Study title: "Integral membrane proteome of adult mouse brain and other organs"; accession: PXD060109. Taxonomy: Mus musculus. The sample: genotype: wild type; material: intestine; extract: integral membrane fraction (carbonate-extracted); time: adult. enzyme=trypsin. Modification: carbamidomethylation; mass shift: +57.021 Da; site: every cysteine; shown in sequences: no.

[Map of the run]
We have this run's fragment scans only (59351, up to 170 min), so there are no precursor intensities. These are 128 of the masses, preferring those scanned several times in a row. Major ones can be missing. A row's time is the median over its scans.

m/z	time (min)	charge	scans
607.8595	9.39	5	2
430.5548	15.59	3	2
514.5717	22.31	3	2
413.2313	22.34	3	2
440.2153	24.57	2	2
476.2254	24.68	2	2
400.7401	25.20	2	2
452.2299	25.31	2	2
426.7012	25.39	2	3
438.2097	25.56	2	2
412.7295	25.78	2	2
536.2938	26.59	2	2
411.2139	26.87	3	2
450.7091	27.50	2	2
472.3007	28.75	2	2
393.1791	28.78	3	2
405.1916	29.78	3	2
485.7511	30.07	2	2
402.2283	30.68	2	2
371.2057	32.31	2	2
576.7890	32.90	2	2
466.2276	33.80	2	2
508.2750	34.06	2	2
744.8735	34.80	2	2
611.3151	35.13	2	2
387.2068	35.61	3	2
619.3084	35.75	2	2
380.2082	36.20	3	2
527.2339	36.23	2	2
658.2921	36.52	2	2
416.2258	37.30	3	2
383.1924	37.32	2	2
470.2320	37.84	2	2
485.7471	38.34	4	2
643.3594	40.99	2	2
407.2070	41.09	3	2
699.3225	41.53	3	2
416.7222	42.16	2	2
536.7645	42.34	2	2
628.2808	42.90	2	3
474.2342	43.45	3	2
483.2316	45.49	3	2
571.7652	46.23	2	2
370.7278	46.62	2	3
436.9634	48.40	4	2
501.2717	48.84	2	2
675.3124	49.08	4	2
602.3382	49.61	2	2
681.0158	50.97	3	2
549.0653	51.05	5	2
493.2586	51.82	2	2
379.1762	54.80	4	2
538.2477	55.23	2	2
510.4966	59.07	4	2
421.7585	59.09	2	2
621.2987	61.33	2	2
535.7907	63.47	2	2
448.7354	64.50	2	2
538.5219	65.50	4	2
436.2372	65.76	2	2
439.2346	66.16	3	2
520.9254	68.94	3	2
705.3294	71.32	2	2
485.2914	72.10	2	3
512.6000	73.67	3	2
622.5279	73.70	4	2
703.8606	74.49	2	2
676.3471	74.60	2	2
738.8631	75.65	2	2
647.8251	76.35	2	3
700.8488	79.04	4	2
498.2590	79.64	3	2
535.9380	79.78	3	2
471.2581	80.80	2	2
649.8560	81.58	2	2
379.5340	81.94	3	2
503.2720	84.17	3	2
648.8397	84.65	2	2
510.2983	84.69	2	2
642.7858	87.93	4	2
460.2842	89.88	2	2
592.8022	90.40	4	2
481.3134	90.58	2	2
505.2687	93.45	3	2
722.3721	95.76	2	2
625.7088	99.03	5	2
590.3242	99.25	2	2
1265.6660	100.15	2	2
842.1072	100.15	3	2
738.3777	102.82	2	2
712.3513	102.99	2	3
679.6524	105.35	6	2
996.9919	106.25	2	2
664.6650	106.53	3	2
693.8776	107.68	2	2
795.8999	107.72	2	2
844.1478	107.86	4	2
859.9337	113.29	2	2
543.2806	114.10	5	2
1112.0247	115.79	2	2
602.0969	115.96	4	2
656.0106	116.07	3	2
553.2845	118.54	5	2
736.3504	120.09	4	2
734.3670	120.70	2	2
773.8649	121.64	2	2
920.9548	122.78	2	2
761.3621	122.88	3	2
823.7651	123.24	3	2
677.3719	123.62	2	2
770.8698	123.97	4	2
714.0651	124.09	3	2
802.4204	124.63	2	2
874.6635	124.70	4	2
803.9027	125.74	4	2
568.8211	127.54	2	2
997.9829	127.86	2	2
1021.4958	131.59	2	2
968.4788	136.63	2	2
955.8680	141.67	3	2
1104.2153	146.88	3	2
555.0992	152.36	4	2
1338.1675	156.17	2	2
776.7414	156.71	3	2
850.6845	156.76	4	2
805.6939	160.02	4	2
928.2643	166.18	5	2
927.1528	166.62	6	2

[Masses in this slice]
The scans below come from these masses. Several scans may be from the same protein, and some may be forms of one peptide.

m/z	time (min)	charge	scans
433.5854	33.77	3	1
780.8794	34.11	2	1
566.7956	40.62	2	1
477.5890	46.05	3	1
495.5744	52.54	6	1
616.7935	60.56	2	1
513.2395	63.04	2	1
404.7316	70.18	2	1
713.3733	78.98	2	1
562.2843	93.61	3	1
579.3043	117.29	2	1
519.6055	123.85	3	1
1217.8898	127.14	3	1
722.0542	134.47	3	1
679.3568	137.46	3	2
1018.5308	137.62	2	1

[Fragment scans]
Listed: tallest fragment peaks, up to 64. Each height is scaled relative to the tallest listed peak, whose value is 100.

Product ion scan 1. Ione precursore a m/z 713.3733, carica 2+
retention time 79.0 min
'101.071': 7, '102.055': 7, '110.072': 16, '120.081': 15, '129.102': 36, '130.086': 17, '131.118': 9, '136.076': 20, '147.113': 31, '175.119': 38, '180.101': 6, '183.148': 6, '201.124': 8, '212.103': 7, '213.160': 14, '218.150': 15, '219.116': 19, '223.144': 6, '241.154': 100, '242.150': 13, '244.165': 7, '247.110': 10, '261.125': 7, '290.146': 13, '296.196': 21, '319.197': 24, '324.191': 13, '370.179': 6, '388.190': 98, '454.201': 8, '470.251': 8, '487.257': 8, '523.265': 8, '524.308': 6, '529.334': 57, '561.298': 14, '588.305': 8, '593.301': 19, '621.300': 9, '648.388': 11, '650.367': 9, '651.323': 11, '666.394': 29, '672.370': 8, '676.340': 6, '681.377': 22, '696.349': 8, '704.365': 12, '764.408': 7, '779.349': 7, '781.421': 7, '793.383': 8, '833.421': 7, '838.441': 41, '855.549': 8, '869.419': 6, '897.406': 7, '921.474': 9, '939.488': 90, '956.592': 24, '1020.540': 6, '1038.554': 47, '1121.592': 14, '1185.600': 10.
Labelled peaks: nothing assigned
Hits: unknown

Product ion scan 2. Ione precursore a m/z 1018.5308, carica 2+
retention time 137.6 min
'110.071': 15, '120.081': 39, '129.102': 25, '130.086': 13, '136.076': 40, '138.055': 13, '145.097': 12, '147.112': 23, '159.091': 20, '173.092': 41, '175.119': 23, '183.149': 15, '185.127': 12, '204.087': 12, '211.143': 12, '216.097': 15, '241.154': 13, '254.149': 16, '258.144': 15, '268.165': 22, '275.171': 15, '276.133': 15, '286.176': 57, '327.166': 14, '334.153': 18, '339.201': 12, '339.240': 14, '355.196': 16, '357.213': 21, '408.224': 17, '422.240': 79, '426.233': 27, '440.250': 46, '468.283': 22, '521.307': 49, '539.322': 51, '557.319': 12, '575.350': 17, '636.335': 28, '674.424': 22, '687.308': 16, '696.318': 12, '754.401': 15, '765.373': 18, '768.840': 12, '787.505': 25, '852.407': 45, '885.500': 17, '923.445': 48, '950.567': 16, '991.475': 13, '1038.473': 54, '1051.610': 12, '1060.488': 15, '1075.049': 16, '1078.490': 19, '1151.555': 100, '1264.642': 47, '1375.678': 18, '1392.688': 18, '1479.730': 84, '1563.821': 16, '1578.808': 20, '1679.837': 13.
Labelled peaks: y1 +K (147.112), y2 +Q (275.171), y3 +F (422.240), y4 +V (521.307), y5 +D (636.335), y6 +E (765.373), y7 +S (852.407), y8 +A (923.445), y9 +D (1038.473), y10 +L (1151.555), y11 +I (1264.642), y12 +Q (1392.688), y13 +S (1479.730), y14 +V (1578.808), y15 +T (1679.837), b2 +TA (173.092), b3 +I (286.176), b4 +A (357.213), b9 (885.500), y1-H2O (129.102), y1-NH3 (130.086), y2-NH3 (258.144), y12-NH3 (1375.678), b3-H2O (268.165), b4-H2O (339.201), b5-H2O (440.250), b6-H2O (539.322), b8-H2O (754.401), a2 (145.097), int(AI) (185.127), int(SQ) (216.097), int(FQ) (276.133), immonium F (120.081)
Hits:
#1 TAIATVSQILDASEDVFQK: high

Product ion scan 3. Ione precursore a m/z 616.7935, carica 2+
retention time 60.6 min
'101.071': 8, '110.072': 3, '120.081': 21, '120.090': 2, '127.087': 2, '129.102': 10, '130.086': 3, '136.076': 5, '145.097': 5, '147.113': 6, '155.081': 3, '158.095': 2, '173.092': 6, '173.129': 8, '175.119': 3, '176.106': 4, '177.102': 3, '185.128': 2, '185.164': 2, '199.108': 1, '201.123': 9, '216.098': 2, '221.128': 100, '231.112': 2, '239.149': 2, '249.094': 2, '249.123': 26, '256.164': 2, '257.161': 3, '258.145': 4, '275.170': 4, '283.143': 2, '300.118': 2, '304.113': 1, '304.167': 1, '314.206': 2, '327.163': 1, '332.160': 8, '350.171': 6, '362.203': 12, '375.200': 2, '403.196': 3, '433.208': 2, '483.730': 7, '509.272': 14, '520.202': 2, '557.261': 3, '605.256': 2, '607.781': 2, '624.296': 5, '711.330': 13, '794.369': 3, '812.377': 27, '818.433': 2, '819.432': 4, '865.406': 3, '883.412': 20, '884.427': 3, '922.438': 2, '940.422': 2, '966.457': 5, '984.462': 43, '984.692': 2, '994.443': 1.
Labelled peaks: y1 +K (147.113), y2 +Q (275.170), y3 +S (362.203), y4 +F (509.272), y5 +D (624.296), y6 +S (711.330), y7 +T (812.377), y8 +A (883.412), y9 +T (984.462), b2 +TF (249.123), b3 +T (350.171), y1-H2O (129.102), y1-NH3 (130.086), y2-H2O (257.161), y2-NH3 (258.145), y7-H2O (794.369), y8-H2O (865.406), y8-H2O 2+ (433.208), y9-H2O (966.457), y9-H2O 2+ (483.730), y10-H2O 2+ (557.261), b2-H2O (231.112), b3-H2O (332.160), b4-H2O (403.196), a2 (221.128), precursor-H2O 2+ (607.781), int(TA-CO) (145.097), int(TA-H2O) (155.081), int(TA) (173.092), int(SQ) (216.098), int(TSD) (304.113), immonium Q (101.071), immonium F (120.081)
Hits:
#1 TFTATSDFSQK: high

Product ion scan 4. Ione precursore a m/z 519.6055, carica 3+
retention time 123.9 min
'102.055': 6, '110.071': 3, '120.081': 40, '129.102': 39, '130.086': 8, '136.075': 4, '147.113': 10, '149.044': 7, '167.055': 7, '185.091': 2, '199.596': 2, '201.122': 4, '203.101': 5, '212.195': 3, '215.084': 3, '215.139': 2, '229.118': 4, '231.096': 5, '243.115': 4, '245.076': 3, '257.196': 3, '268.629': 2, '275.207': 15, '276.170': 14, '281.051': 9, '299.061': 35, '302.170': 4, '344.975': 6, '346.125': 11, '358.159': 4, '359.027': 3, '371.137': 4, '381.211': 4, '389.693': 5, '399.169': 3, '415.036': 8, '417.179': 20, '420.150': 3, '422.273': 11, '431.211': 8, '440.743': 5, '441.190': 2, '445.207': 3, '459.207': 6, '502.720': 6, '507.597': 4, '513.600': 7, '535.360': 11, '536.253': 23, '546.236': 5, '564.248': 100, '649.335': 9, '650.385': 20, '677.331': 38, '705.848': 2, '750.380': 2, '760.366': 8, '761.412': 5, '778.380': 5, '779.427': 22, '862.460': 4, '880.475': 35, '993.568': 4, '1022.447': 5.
Labelled peaks: nothing assigned
Hits: unknown

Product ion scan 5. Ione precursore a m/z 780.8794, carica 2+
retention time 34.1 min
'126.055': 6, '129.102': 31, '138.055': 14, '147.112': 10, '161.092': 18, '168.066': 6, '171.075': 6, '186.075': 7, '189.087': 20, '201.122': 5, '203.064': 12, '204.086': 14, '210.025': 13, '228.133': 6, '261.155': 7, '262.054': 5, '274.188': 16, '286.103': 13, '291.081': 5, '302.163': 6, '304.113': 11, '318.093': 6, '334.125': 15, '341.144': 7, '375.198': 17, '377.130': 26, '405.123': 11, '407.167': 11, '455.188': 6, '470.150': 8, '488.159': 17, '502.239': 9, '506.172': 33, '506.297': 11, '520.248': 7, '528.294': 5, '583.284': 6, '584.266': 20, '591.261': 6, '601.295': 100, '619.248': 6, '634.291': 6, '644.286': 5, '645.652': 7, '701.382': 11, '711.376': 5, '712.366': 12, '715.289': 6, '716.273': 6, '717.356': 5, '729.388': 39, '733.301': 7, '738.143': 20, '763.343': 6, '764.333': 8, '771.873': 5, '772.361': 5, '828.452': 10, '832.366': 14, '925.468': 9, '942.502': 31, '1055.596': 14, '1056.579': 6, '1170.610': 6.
Labelled peaks: y1 +K (147.112), y2 +N (261.155), y3 +N (375.198), y5 +PE (601.295), y6 +K (729.388), y7 +V (828.452), y8 +N (942.502), y9 2+ +I (528.294), y10 +D (1170.610), b2 +TS (189.087), b3 +D (304.113), b5 +SD (506.172), b6 +I (619.248), b7 +N (733.301), b8 +V (832.366), y1-H2O (129.102), y5-H2O (583.284), y5-NH3 (584.266), y6-H2O (711.376), y6-NH3 (712.366), y8-NH3 (925.468), b2-H2O (171.075), b3-H2O (286.103), b5-H2O (488.159), b7-H2O (715.289), b7-NH3 (716.273), b10-H2O 2+ (520.248), a2 (161.092), a6 (591.261), precursor-H2O 2+ (771.873), precursor-NH3 2+ (772.361), int(SD) (203.064), int(IN) (228.133), int(DSD) (318.093), int(PEN) (341.144), int(SDSD) (405.123), int(PENN) (455.188)
Hits:
#1 TSDSDINVKPENNK: high

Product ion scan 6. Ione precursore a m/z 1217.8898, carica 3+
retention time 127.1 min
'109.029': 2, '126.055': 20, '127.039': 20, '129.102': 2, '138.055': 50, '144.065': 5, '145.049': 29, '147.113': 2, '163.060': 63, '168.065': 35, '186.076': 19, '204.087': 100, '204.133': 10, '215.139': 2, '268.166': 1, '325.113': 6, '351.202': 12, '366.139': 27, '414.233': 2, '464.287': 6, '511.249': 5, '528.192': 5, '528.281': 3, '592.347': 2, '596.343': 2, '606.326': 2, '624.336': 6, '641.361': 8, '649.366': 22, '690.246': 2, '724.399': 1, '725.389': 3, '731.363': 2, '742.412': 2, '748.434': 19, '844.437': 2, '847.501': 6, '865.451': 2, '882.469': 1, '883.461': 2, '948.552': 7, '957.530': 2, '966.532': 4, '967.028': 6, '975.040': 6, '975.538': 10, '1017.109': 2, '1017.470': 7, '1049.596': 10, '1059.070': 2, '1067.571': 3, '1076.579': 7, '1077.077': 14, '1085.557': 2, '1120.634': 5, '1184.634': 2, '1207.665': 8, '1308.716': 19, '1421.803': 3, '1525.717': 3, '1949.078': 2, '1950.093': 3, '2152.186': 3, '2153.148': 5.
Labelled peaks: y1 +K (147.113), y2 +G (204.133), y3 +F (351.202), y4 +I (464.287), y5 +Q (592.347), y6 +G (649.366), y7 +V (748.434), y8 +V (847.501), y9 +T (948.552), y10 +T (1049.596), y11 +A (1120.634), y12 +S (1207.665), y13 +T (1308.716), y14 +I (1421.803), b2 +LT (215.139), b4 +AQ (414.233), b5 +N (528.281), b6 +I (641.361), b7 +T (742.412), y1-H2O (129.102), b3-H2O (268.166), b5-NH3 (511.249), b6-NH3 (624.336), b7-H2O (724.399), b7-NH3 (725.389), b9-H2O (882.469), b11-NH3 (1085.557), HexNAc fragment oxonium (138.055), HexNAc fragment oxonium (144.065), HexNAc-2H2O oxonium (168.065), HexNAc-H2O oxonium (186.076), HexNAc oxonium (204.087), HexHexNAc oxonium (366.139), Hex2HexNAc oxonium (528.192), Y0 2+ (975.040), Y1 2+ (1076.579), Y0 (1949.078), Y0 2+ isotope (975.538), Y1 2+ isotope (1077.077), Y0 isotope (1950.093)
Hits:
#1 LTAQN[Glycan:HexNAc2Hex8]ITSATTVVGQIFGK: fairly high

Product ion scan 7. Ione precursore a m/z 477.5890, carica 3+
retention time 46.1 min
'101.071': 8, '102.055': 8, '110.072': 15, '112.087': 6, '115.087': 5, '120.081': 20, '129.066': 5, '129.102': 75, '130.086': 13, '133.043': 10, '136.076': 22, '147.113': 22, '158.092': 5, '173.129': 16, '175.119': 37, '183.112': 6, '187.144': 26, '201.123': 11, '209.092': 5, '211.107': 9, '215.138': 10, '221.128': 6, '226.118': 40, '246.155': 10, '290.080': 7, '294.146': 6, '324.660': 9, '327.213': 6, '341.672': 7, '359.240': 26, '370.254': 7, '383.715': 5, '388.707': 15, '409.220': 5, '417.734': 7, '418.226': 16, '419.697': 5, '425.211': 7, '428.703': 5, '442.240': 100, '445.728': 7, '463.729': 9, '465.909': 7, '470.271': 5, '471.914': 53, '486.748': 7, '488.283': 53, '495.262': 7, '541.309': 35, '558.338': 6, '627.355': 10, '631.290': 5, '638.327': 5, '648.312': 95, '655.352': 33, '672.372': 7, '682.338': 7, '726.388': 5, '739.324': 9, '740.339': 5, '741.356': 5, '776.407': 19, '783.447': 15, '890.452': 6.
Labelled peaks: y1 +R (175.119), y2 +A (246.155), y3 +I (359.240), y4 +E (488.283), y5 +C (648.312), y5 2+ (324.660), y6 +K (776.407), y6 2+ (388.707), y7 +N (890.452), y7 2+ (445.728), y8 2+ +V (495.262), b3 +RGL (327.213), b4 +D (442.240), b5 +V (541.309), b6 +N (655.352), b7 +K (783.447), y1-NH3 (158.092), y4-H2O (470.271), y5-NH3 (631.290), y8-NH3 2+ (486.748), b4-NH3 (425.211), b6-NH3 (638.327), b7-NH3 2+ (383.715), b8-NH3 2+ (463.729), a6 (627.355), precursor-NH3 3+ (471.914), int(CE) (290.080), immonium E (102.055), immonium R-NH3 (112.087), immonium C(cam) (133.043)
Hits:
#1 RGLDVNKCEIAR: high

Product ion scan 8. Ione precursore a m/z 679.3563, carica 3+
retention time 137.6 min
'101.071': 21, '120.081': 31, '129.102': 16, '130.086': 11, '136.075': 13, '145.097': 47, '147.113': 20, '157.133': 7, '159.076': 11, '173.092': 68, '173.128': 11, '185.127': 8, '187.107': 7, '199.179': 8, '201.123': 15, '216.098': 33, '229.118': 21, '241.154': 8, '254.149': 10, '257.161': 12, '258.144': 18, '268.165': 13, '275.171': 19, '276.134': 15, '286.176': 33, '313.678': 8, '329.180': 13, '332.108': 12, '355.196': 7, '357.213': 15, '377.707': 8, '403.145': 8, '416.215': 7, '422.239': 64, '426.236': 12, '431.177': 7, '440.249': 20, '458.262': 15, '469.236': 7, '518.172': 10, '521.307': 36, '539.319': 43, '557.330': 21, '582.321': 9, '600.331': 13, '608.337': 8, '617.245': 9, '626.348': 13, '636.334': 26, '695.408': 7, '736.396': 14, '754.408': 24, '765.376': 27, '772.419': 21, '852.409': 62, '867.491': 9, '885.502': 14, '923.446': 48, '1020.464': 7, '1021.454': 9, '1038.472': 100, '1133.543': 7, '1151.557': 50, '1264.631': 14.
Same neutral mass as scan 2, in a different charge state and at about the same time. The peaks in common include that scan's y4, y5, y6, y7, y8, y9, y10 and y11.
Labelled peaks: y1 +K (147.113), y2 +Q (275.171), y3 +F (422.239), y4 +V (521.307), y5 +D (636.334), y6 +E (765.376), y7 +S (852.409), y8 +A (923.446), y9 +D (1038.472), y10 +L (1151.557), y11 +I (1264.631), b2 +TA (173.092), b3 +I (286.176), b4 +A (357.213), b5 +T (458.262), b6 +V (557.330), b8 +SQ (772.419), b9 +I (885.502), y1-H2O (129.102), y1-NH3 (130.086), y2-H2O (257.161), y2-NH3 (258.144), y9-H2O (1020.464), y9-NH3 (1021.454), y10-H2O (1133.543), b3-H2O (268.165), b5-H2O (440.249), b6-H2O (539.319), b7-H2O (626.348), b8-H2O (754.408), b9-H2O (867.491), a2 (145.097), int(AI-CO) (157.133), int(AS) (159.076), int(TV-CO) (173.128), int(AI) (185.127), int(VS) (187.107), int(TV) (201.123), int(SQ) (216.098), int(LD) (229.118), int(FQ) (276.134), int(SQI) (329.180), int(SED) (332.108), int(DASE) (403.145), int(TVSQ) (416.215), int(SEDV) (431.177), immonium Q (101.071), immonium F (120.081)
Hits:
#1 TAIATVSQILDASEDVFQK: high

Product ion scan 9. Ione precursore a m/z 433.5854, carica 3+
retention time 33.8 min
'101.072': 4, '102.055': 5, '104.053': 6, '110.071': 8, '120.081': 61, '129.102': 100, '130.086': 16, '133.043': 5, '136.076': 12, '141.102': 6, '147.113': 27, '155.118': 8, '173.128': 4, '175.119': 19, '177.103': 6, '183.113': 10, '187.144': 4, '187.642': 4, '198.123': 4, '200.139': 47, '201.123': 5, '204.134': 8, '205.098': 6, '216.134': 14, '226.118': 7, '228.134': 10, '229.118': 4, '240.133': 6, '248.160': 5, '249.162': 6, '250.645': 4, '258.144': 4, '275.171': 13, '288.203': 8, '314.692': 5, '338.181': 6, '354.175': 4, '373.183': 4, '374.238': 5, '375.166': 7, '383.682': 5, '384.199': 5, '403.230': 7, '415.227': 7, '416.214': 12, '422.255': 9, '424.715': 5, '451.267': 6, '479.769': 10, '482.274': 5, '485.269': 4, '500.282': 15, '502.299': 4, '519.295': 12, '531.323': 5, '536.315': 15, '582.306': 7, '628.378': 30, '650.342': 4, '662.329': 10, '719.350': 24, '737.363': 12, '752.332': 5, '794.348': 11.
Labelled peaks: y1 +K (147.113), y5 (531.323), y6 +P (628.378), y6 2+ (314.692), y8 2+ +SK (422.255), y9 2+ +D (479.769), y10 2+ +L (536.315), b2 +NI (228.134), y1-H2O (129.102), y1-NH3 (130.086), a2 (200.139), int(PAA) (240.133), int(PAAN) (354.175), int(PAANK) (482.274)
Hits:
#1 NILDSKPAANKK: fairly high
Probable second peptide in the scan: FGCQVAGK, charge 2, m/z 433.71; its peaks: y2 (204.134), b2 (205.098), y3 (275.171), y4 (374.238), y5 (502.299), y6 (662.329), y7 (719.350)

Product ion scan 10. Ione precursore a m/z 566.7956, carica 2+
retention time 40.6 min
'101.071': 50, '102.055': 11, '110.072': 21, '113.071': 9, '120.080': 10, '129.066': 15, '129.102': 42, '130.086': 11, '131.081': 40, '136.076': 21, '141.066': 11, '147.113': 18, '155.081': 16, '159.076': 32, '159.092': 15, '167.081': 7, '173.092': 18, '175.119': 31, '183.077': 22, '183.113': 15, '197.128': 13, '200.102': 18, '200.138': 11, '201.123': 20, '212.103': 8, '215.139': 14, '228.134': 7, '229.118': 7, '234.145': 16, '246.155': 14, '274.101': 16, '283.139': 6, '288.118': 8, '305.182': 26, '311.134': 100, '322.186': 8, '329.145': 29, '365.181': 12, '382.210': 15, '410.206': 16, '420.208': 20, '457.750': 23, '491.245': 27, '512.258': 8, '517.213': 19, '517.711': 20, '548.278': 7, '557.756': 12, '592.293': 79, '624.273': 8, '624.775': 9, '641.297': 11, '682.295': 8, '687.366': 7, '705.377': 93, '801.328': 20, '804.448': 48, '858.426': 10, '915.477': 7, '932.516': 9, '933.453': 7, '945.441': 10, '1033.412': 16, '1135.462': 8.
Labelled peaks: y1 +K (147.113), y2 +S (234.145), y3 +A (305.182), y4 +D (420.208), y5 +A (491.245), y6 +T (592.293), y7 +L (705.377), y8 +V (804.448), b3 +EAQ (329.145), y1-H2O (129.102), y1-NH3 (130.086), y7-H2O (687.366), y9-NH3 (915.477), y9-H2O 2+ (457.750), b2-H2O (183.077), b3-H2O (311.134), b4-H2O (410.206), a1 (102.055), a2 (173.092), int(AS-CO) (131.081), int(AS-H2O) (141.066), int(AS) (159.076), int(LT-H2O) (197.128), int(AQ) (200.102), int(QV-CO) (200.138), int(LT) (215.139), int(QV) (228.134), int(DAS) (274.101), int(TAD) (288.118), immonium Q (101.071)
Hits:
#1 EAQVLTADASK: high

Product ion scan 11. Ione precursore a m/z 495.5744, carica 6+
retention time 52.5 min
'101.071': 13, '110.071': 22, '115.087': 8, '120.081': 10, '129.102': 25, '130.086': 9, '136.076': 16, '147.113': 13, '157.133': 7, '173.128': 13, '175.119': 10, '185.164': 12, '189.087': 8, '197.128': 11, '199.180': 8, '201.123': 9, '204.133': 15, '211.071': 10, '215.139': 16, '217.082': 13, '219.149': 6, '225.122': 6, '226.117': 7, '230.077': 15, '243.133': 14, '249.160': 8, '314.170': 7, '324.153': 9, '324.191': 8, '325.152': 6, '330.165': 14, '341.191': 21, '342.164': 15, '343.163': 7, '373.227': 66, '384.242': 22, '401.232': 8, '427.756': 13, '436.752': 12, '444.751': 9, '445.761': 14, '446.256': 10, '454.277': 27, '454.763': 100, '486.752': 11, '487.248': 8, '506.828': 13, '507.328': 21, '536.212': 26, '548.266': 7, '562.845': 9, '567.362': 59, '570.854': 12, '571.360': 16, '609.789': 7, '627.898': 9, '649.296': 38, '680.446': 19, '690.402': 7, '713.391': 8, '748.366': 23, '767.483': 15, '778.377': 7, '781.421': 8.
Labelled peaks: nothing assigned
Hits: no peptide assigned

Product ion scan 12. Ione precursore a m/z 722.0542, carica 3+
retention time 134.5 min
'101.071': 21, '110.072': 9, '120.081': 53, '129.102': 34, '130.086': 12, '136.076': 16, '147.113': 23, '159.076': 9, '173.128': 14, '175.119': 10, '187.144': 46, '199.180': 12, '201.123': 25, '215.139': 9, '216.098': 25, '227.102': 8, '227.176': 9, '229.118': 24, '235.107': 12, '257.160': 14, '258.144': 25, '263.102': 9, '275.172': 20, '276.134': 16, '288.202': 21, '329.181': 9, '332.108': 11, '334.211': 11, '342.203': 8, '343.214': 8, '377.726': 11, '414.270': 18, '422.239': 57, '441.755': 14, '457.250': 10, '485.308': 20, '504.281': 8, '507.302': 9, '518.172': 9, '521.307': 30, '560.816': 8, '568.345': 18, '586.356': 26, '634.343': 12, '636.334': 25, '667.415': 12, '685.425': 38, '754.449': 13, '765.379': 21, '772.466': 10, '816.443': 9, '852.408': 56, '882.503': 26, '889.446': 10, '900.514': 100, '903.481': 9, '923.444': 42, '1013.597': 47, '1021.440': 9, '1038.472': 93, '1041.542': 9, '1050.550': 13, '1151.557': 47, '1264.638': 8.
Compared with scan 8, the neutral mass is about 128.09 Da heavier. Shared peaks include scan 8's y4, y5, y6, y7, y8, y9, y10 and y11. Shifted by that mass: that scan's b3 to 414.270 (b4 here), b4 to 485.308 (b5 here), b5 to 586.356 (b6 here), b6 to 685.425 (b7 here), b8 to 900.514 (b9 here).
Labelled peaks: y1 +K (147.113), y2 +Q (275.172), y3 +F (422.239), y4 +V (521.307), y5 +D (636.334), y6 +E (765.379), y7 +S (852.408), y8 +A (923.444), y9 +D (1038.472), y10 +L (1151.557), y11 +I (1264.638), b4 (414.270), b5 +A (485.308), b6 +T (586.356), b7 +V (685.425), b7 2+ (343.214), b9 +SQ (900.514), b10 +I (1013.597), b10 2+ (507.302), y1-H2O (129.102), y1-NH3 (130.086), y2-H2O (257.160), y2-NH3 (258.144), y4-NH3 (504.281), y9-NH3 (1021.440), b6-H2O (568.345), b7-H2O (667.415), b7-H2O 2+ (334.211), b8-H2O (754.449), b8-H2O 2+ (377.726), b9-H2O (882.503), b9-H2O 2+ (441.755), int(AS) (159.076), int(TV-CO) (173.128), int(IL-CO) (199.180), int(TV) (201.123), int(SQ) (216.098), int(IL) (227.176), int(LD) (229.118), int(FQ) (276.134), int(SQI) (329.181), int(SED) (332.108), int(ILD) (342.203), immonium Q (101.071), immonium F (120.081)
Hits:
#1 KTAIATVSQILDASEDVFQK: high

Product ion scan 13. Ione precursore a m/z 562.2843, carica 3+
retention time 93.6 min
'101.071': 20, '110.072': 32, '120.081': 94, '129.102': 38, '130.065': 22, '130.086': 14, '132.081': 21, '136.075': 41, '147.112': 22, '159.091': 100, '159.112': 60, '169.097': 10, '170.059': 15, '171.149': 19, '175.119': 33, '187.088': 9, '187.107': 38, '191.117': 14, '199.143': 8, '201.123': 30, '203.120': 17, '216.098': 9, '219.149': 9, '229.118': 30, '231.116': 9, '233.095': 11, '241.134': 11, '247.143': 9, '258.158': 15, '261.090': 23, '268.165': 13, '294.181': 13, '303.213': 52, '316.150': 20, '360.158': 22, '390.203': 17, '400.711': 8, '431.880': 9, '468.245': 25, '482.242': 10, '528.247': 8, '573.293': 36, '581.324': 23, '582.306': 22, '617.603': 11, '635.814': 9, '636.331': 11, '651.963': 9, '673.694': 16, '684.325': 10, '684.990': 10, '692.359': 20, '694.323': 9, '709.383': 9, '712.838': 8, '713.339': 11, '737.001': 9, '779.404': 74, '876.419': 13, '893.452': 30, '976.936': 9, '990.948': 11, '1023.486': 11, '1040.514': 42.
Labelled peaks: y1 +R (175.119), y2 +K (303.213), y6 (779.404), y6 2+ (390.203), y7 +N (893.452), y8 +F (1040.514), y10 2+ +MV (635.814), b2 +VS (187.107), y7-NH3 (876.419), y8-NH3 (1023.486), b2-H2O (169.097), b3-H2O (268.165), b5-H2O (528.247), a2 (159.112), int(SVE) (316.150), int(VEM) (360.158), immonium F (120.081), immonium Y (136.075)
Hits:
#1 VSVEMVFNPTYDKR: high

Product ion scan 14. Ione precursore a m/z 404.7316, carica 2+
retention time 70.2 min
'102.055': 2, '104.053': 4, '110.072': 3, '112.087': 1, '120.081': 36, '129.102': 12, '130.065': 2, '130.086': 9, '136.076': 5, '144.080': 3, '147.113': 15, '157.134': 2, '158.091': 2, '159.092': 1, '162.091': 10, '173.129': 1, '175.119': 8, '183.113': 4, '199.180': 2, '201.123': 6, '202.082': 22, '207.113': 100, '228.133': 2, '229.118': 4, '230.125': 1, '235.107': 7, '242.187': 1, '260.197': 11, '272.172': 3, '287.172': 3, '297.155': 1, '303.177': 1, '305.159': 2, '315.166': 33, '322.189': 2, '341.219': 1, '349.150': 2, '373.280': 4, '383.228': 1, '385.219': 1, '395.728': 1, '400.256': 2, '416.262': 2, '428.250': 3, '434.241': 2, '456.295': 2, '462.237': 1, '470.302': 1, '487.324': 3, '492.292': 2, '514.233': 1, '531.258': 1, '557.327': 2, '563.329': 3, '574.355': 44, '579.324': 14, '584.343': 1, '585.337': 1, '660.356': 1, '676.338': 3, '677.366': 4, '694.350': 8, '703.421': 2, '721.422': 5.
Labelled peaks: y1 +K (147.113), y2 +I (260.197), y3 +L (373.280), y4 +N (487.324), y5 +S (574.355), y6 +F (721.422), b2 +SF (235.107), y1-H2O (129.102), y1-NH3 (130.086), y2-H2O (242.187), y4-NH3 (470.302), y5-NH3 (557.327), b5-H2O (531.258), a2 (207.113), precursor-H2O 2+ (395.728), int(SN) (202.082), int(NL) (228.133), int(SNL-H2O) (297.155), int(SNL) (315.166), int(NLI) (341.219), int(FSN) (349.150), int(SNLI) (428.250), int(FSNL) (462.237), immonium F (120.081)
Hits:
#1 SFSNLIK: high

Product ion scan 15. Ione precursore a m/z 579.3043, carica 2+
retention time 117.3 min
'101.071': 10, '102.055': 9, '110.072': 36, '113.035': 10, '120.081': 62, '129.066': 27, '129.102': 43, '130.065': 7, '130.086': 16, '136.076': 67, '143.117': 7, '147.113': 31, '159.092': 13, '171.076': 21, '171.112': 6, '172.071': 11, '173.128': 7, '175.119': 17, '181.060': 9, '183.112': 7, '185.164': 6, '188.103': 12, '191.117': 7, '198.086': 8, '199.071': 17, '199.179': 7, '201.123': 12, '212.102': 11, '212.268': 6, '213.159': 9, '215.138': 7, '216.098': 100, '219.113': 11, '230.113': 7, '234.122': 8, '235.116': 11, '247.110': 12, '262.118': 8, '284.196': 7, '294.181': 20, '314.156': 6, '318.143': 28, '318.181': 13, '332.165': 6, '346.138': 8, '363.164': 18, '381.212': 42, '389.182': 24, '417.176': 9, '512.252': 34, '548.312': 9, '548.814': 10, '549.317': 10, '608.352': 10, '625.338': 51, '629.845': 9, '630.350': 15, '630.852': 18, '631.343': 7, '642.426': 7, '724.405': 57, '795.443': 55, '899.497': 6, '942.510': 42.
Labelled peaks: y1 +K (147.113), y2 +F (294.181), y3 +S (381.212), y4 +M (512.252), y5 +L (625.338), y6 +V (724.405), y7 +A (795.443), y8 +F (942.510), b2 +TN (216.098), b3 +F (363.164), y1-H2O (129.102), y1-NH3 (130.086), b2-H2O (198.086), b2-NH3 (199.071), b3-NH3 (346.138), b4-NH3 (417.176), a2 (188.103), int(AV-CO) (143.117), int(AV) (171.112), int(VL-CO) (185.164), int(FA-CO) (191.117), int(VL) (213.159), int(FA) (219.113), int(NF-CO) (234.122), int(NF) (262.118), int(AVL) (284.196), int(LMS-H2O) (314.156), int(FAV) (318.181), int(LMS) (332.165), immonium F (120.081)
Hits:
#1 TNFAVLMSFK: high

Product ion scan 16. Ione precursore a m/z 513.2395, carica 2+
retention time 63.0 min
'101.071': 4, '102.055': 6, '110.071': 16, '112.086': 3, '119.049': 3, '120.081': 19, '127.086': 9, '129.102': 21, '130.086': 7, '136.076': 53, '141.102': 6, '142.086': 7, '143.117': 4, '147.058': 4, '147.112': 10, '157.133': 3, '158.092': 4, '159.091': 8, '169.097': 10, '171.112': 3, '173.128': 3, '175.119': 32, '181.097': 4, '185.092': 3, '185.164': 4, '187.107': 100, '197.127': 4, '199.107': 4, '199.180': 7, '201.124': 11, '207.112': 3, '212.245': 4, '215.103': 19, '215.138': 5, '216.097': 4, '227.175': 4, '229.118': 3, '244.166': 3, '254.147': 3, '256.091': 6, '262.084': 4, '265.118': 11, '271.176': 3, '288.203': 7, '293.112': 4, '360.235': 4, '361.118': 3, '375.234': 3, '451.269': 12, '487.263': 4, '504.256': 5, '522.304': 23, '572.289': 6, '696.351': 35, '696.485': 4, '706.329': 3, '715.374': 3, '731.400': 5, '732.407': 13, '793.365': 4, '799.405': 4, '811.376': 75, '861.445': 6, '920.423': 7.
Labelled peaks: nothing assigned
Hits: unassigned

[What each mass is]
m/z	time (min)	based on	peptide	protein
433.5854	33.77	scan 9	NILDSKPAANKK	-
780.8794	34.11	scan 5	TSDSDINVKPENNK	Adgrg7
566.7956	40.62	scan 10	EAQVLTADASK	Adgrg7
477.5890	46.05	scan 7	RGLDVNKCEIAR	Coro1c
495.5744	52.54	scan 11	unknown	-
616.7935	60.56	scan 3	TFTATSDFSQK	Adgrg7
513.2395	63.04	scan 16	unknown	-
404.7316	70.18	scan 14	SFSNLIK	Adgrg7
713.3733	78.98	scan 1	unknown	-
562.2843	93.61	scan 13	VSVEMVFNPTYDKR	Adgrg7
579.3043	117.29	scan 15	TNFAVLMSFK	Adgrg7
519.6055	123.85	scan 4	unknown	-
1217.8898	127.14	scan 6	LTAQN[Glycan:HexNAc2Hex8]ITSATTVVGQIFGK	Adgrg7
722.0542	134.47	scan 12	KTAIATVSQILDASEDVFQK	Adgrg7
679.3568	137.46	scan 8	TAIATVSQILDASEDVFQK	Adgrg7
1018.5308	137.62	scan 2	TAIATVSQILDASEDVFQK	Adgrg7

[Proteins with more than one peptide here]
- Scans 2, 3, 5, 6, 8, 10, 12, 13, 14 and 15: 9 peptides of Adhesion G-protein coupled receptor G7 (Adgrg7, Q8BM96). These scans cover residues 163-192, 201-220, 229-235, 331-341, 358-371, 413-422 and 495-508 of its 785 residues.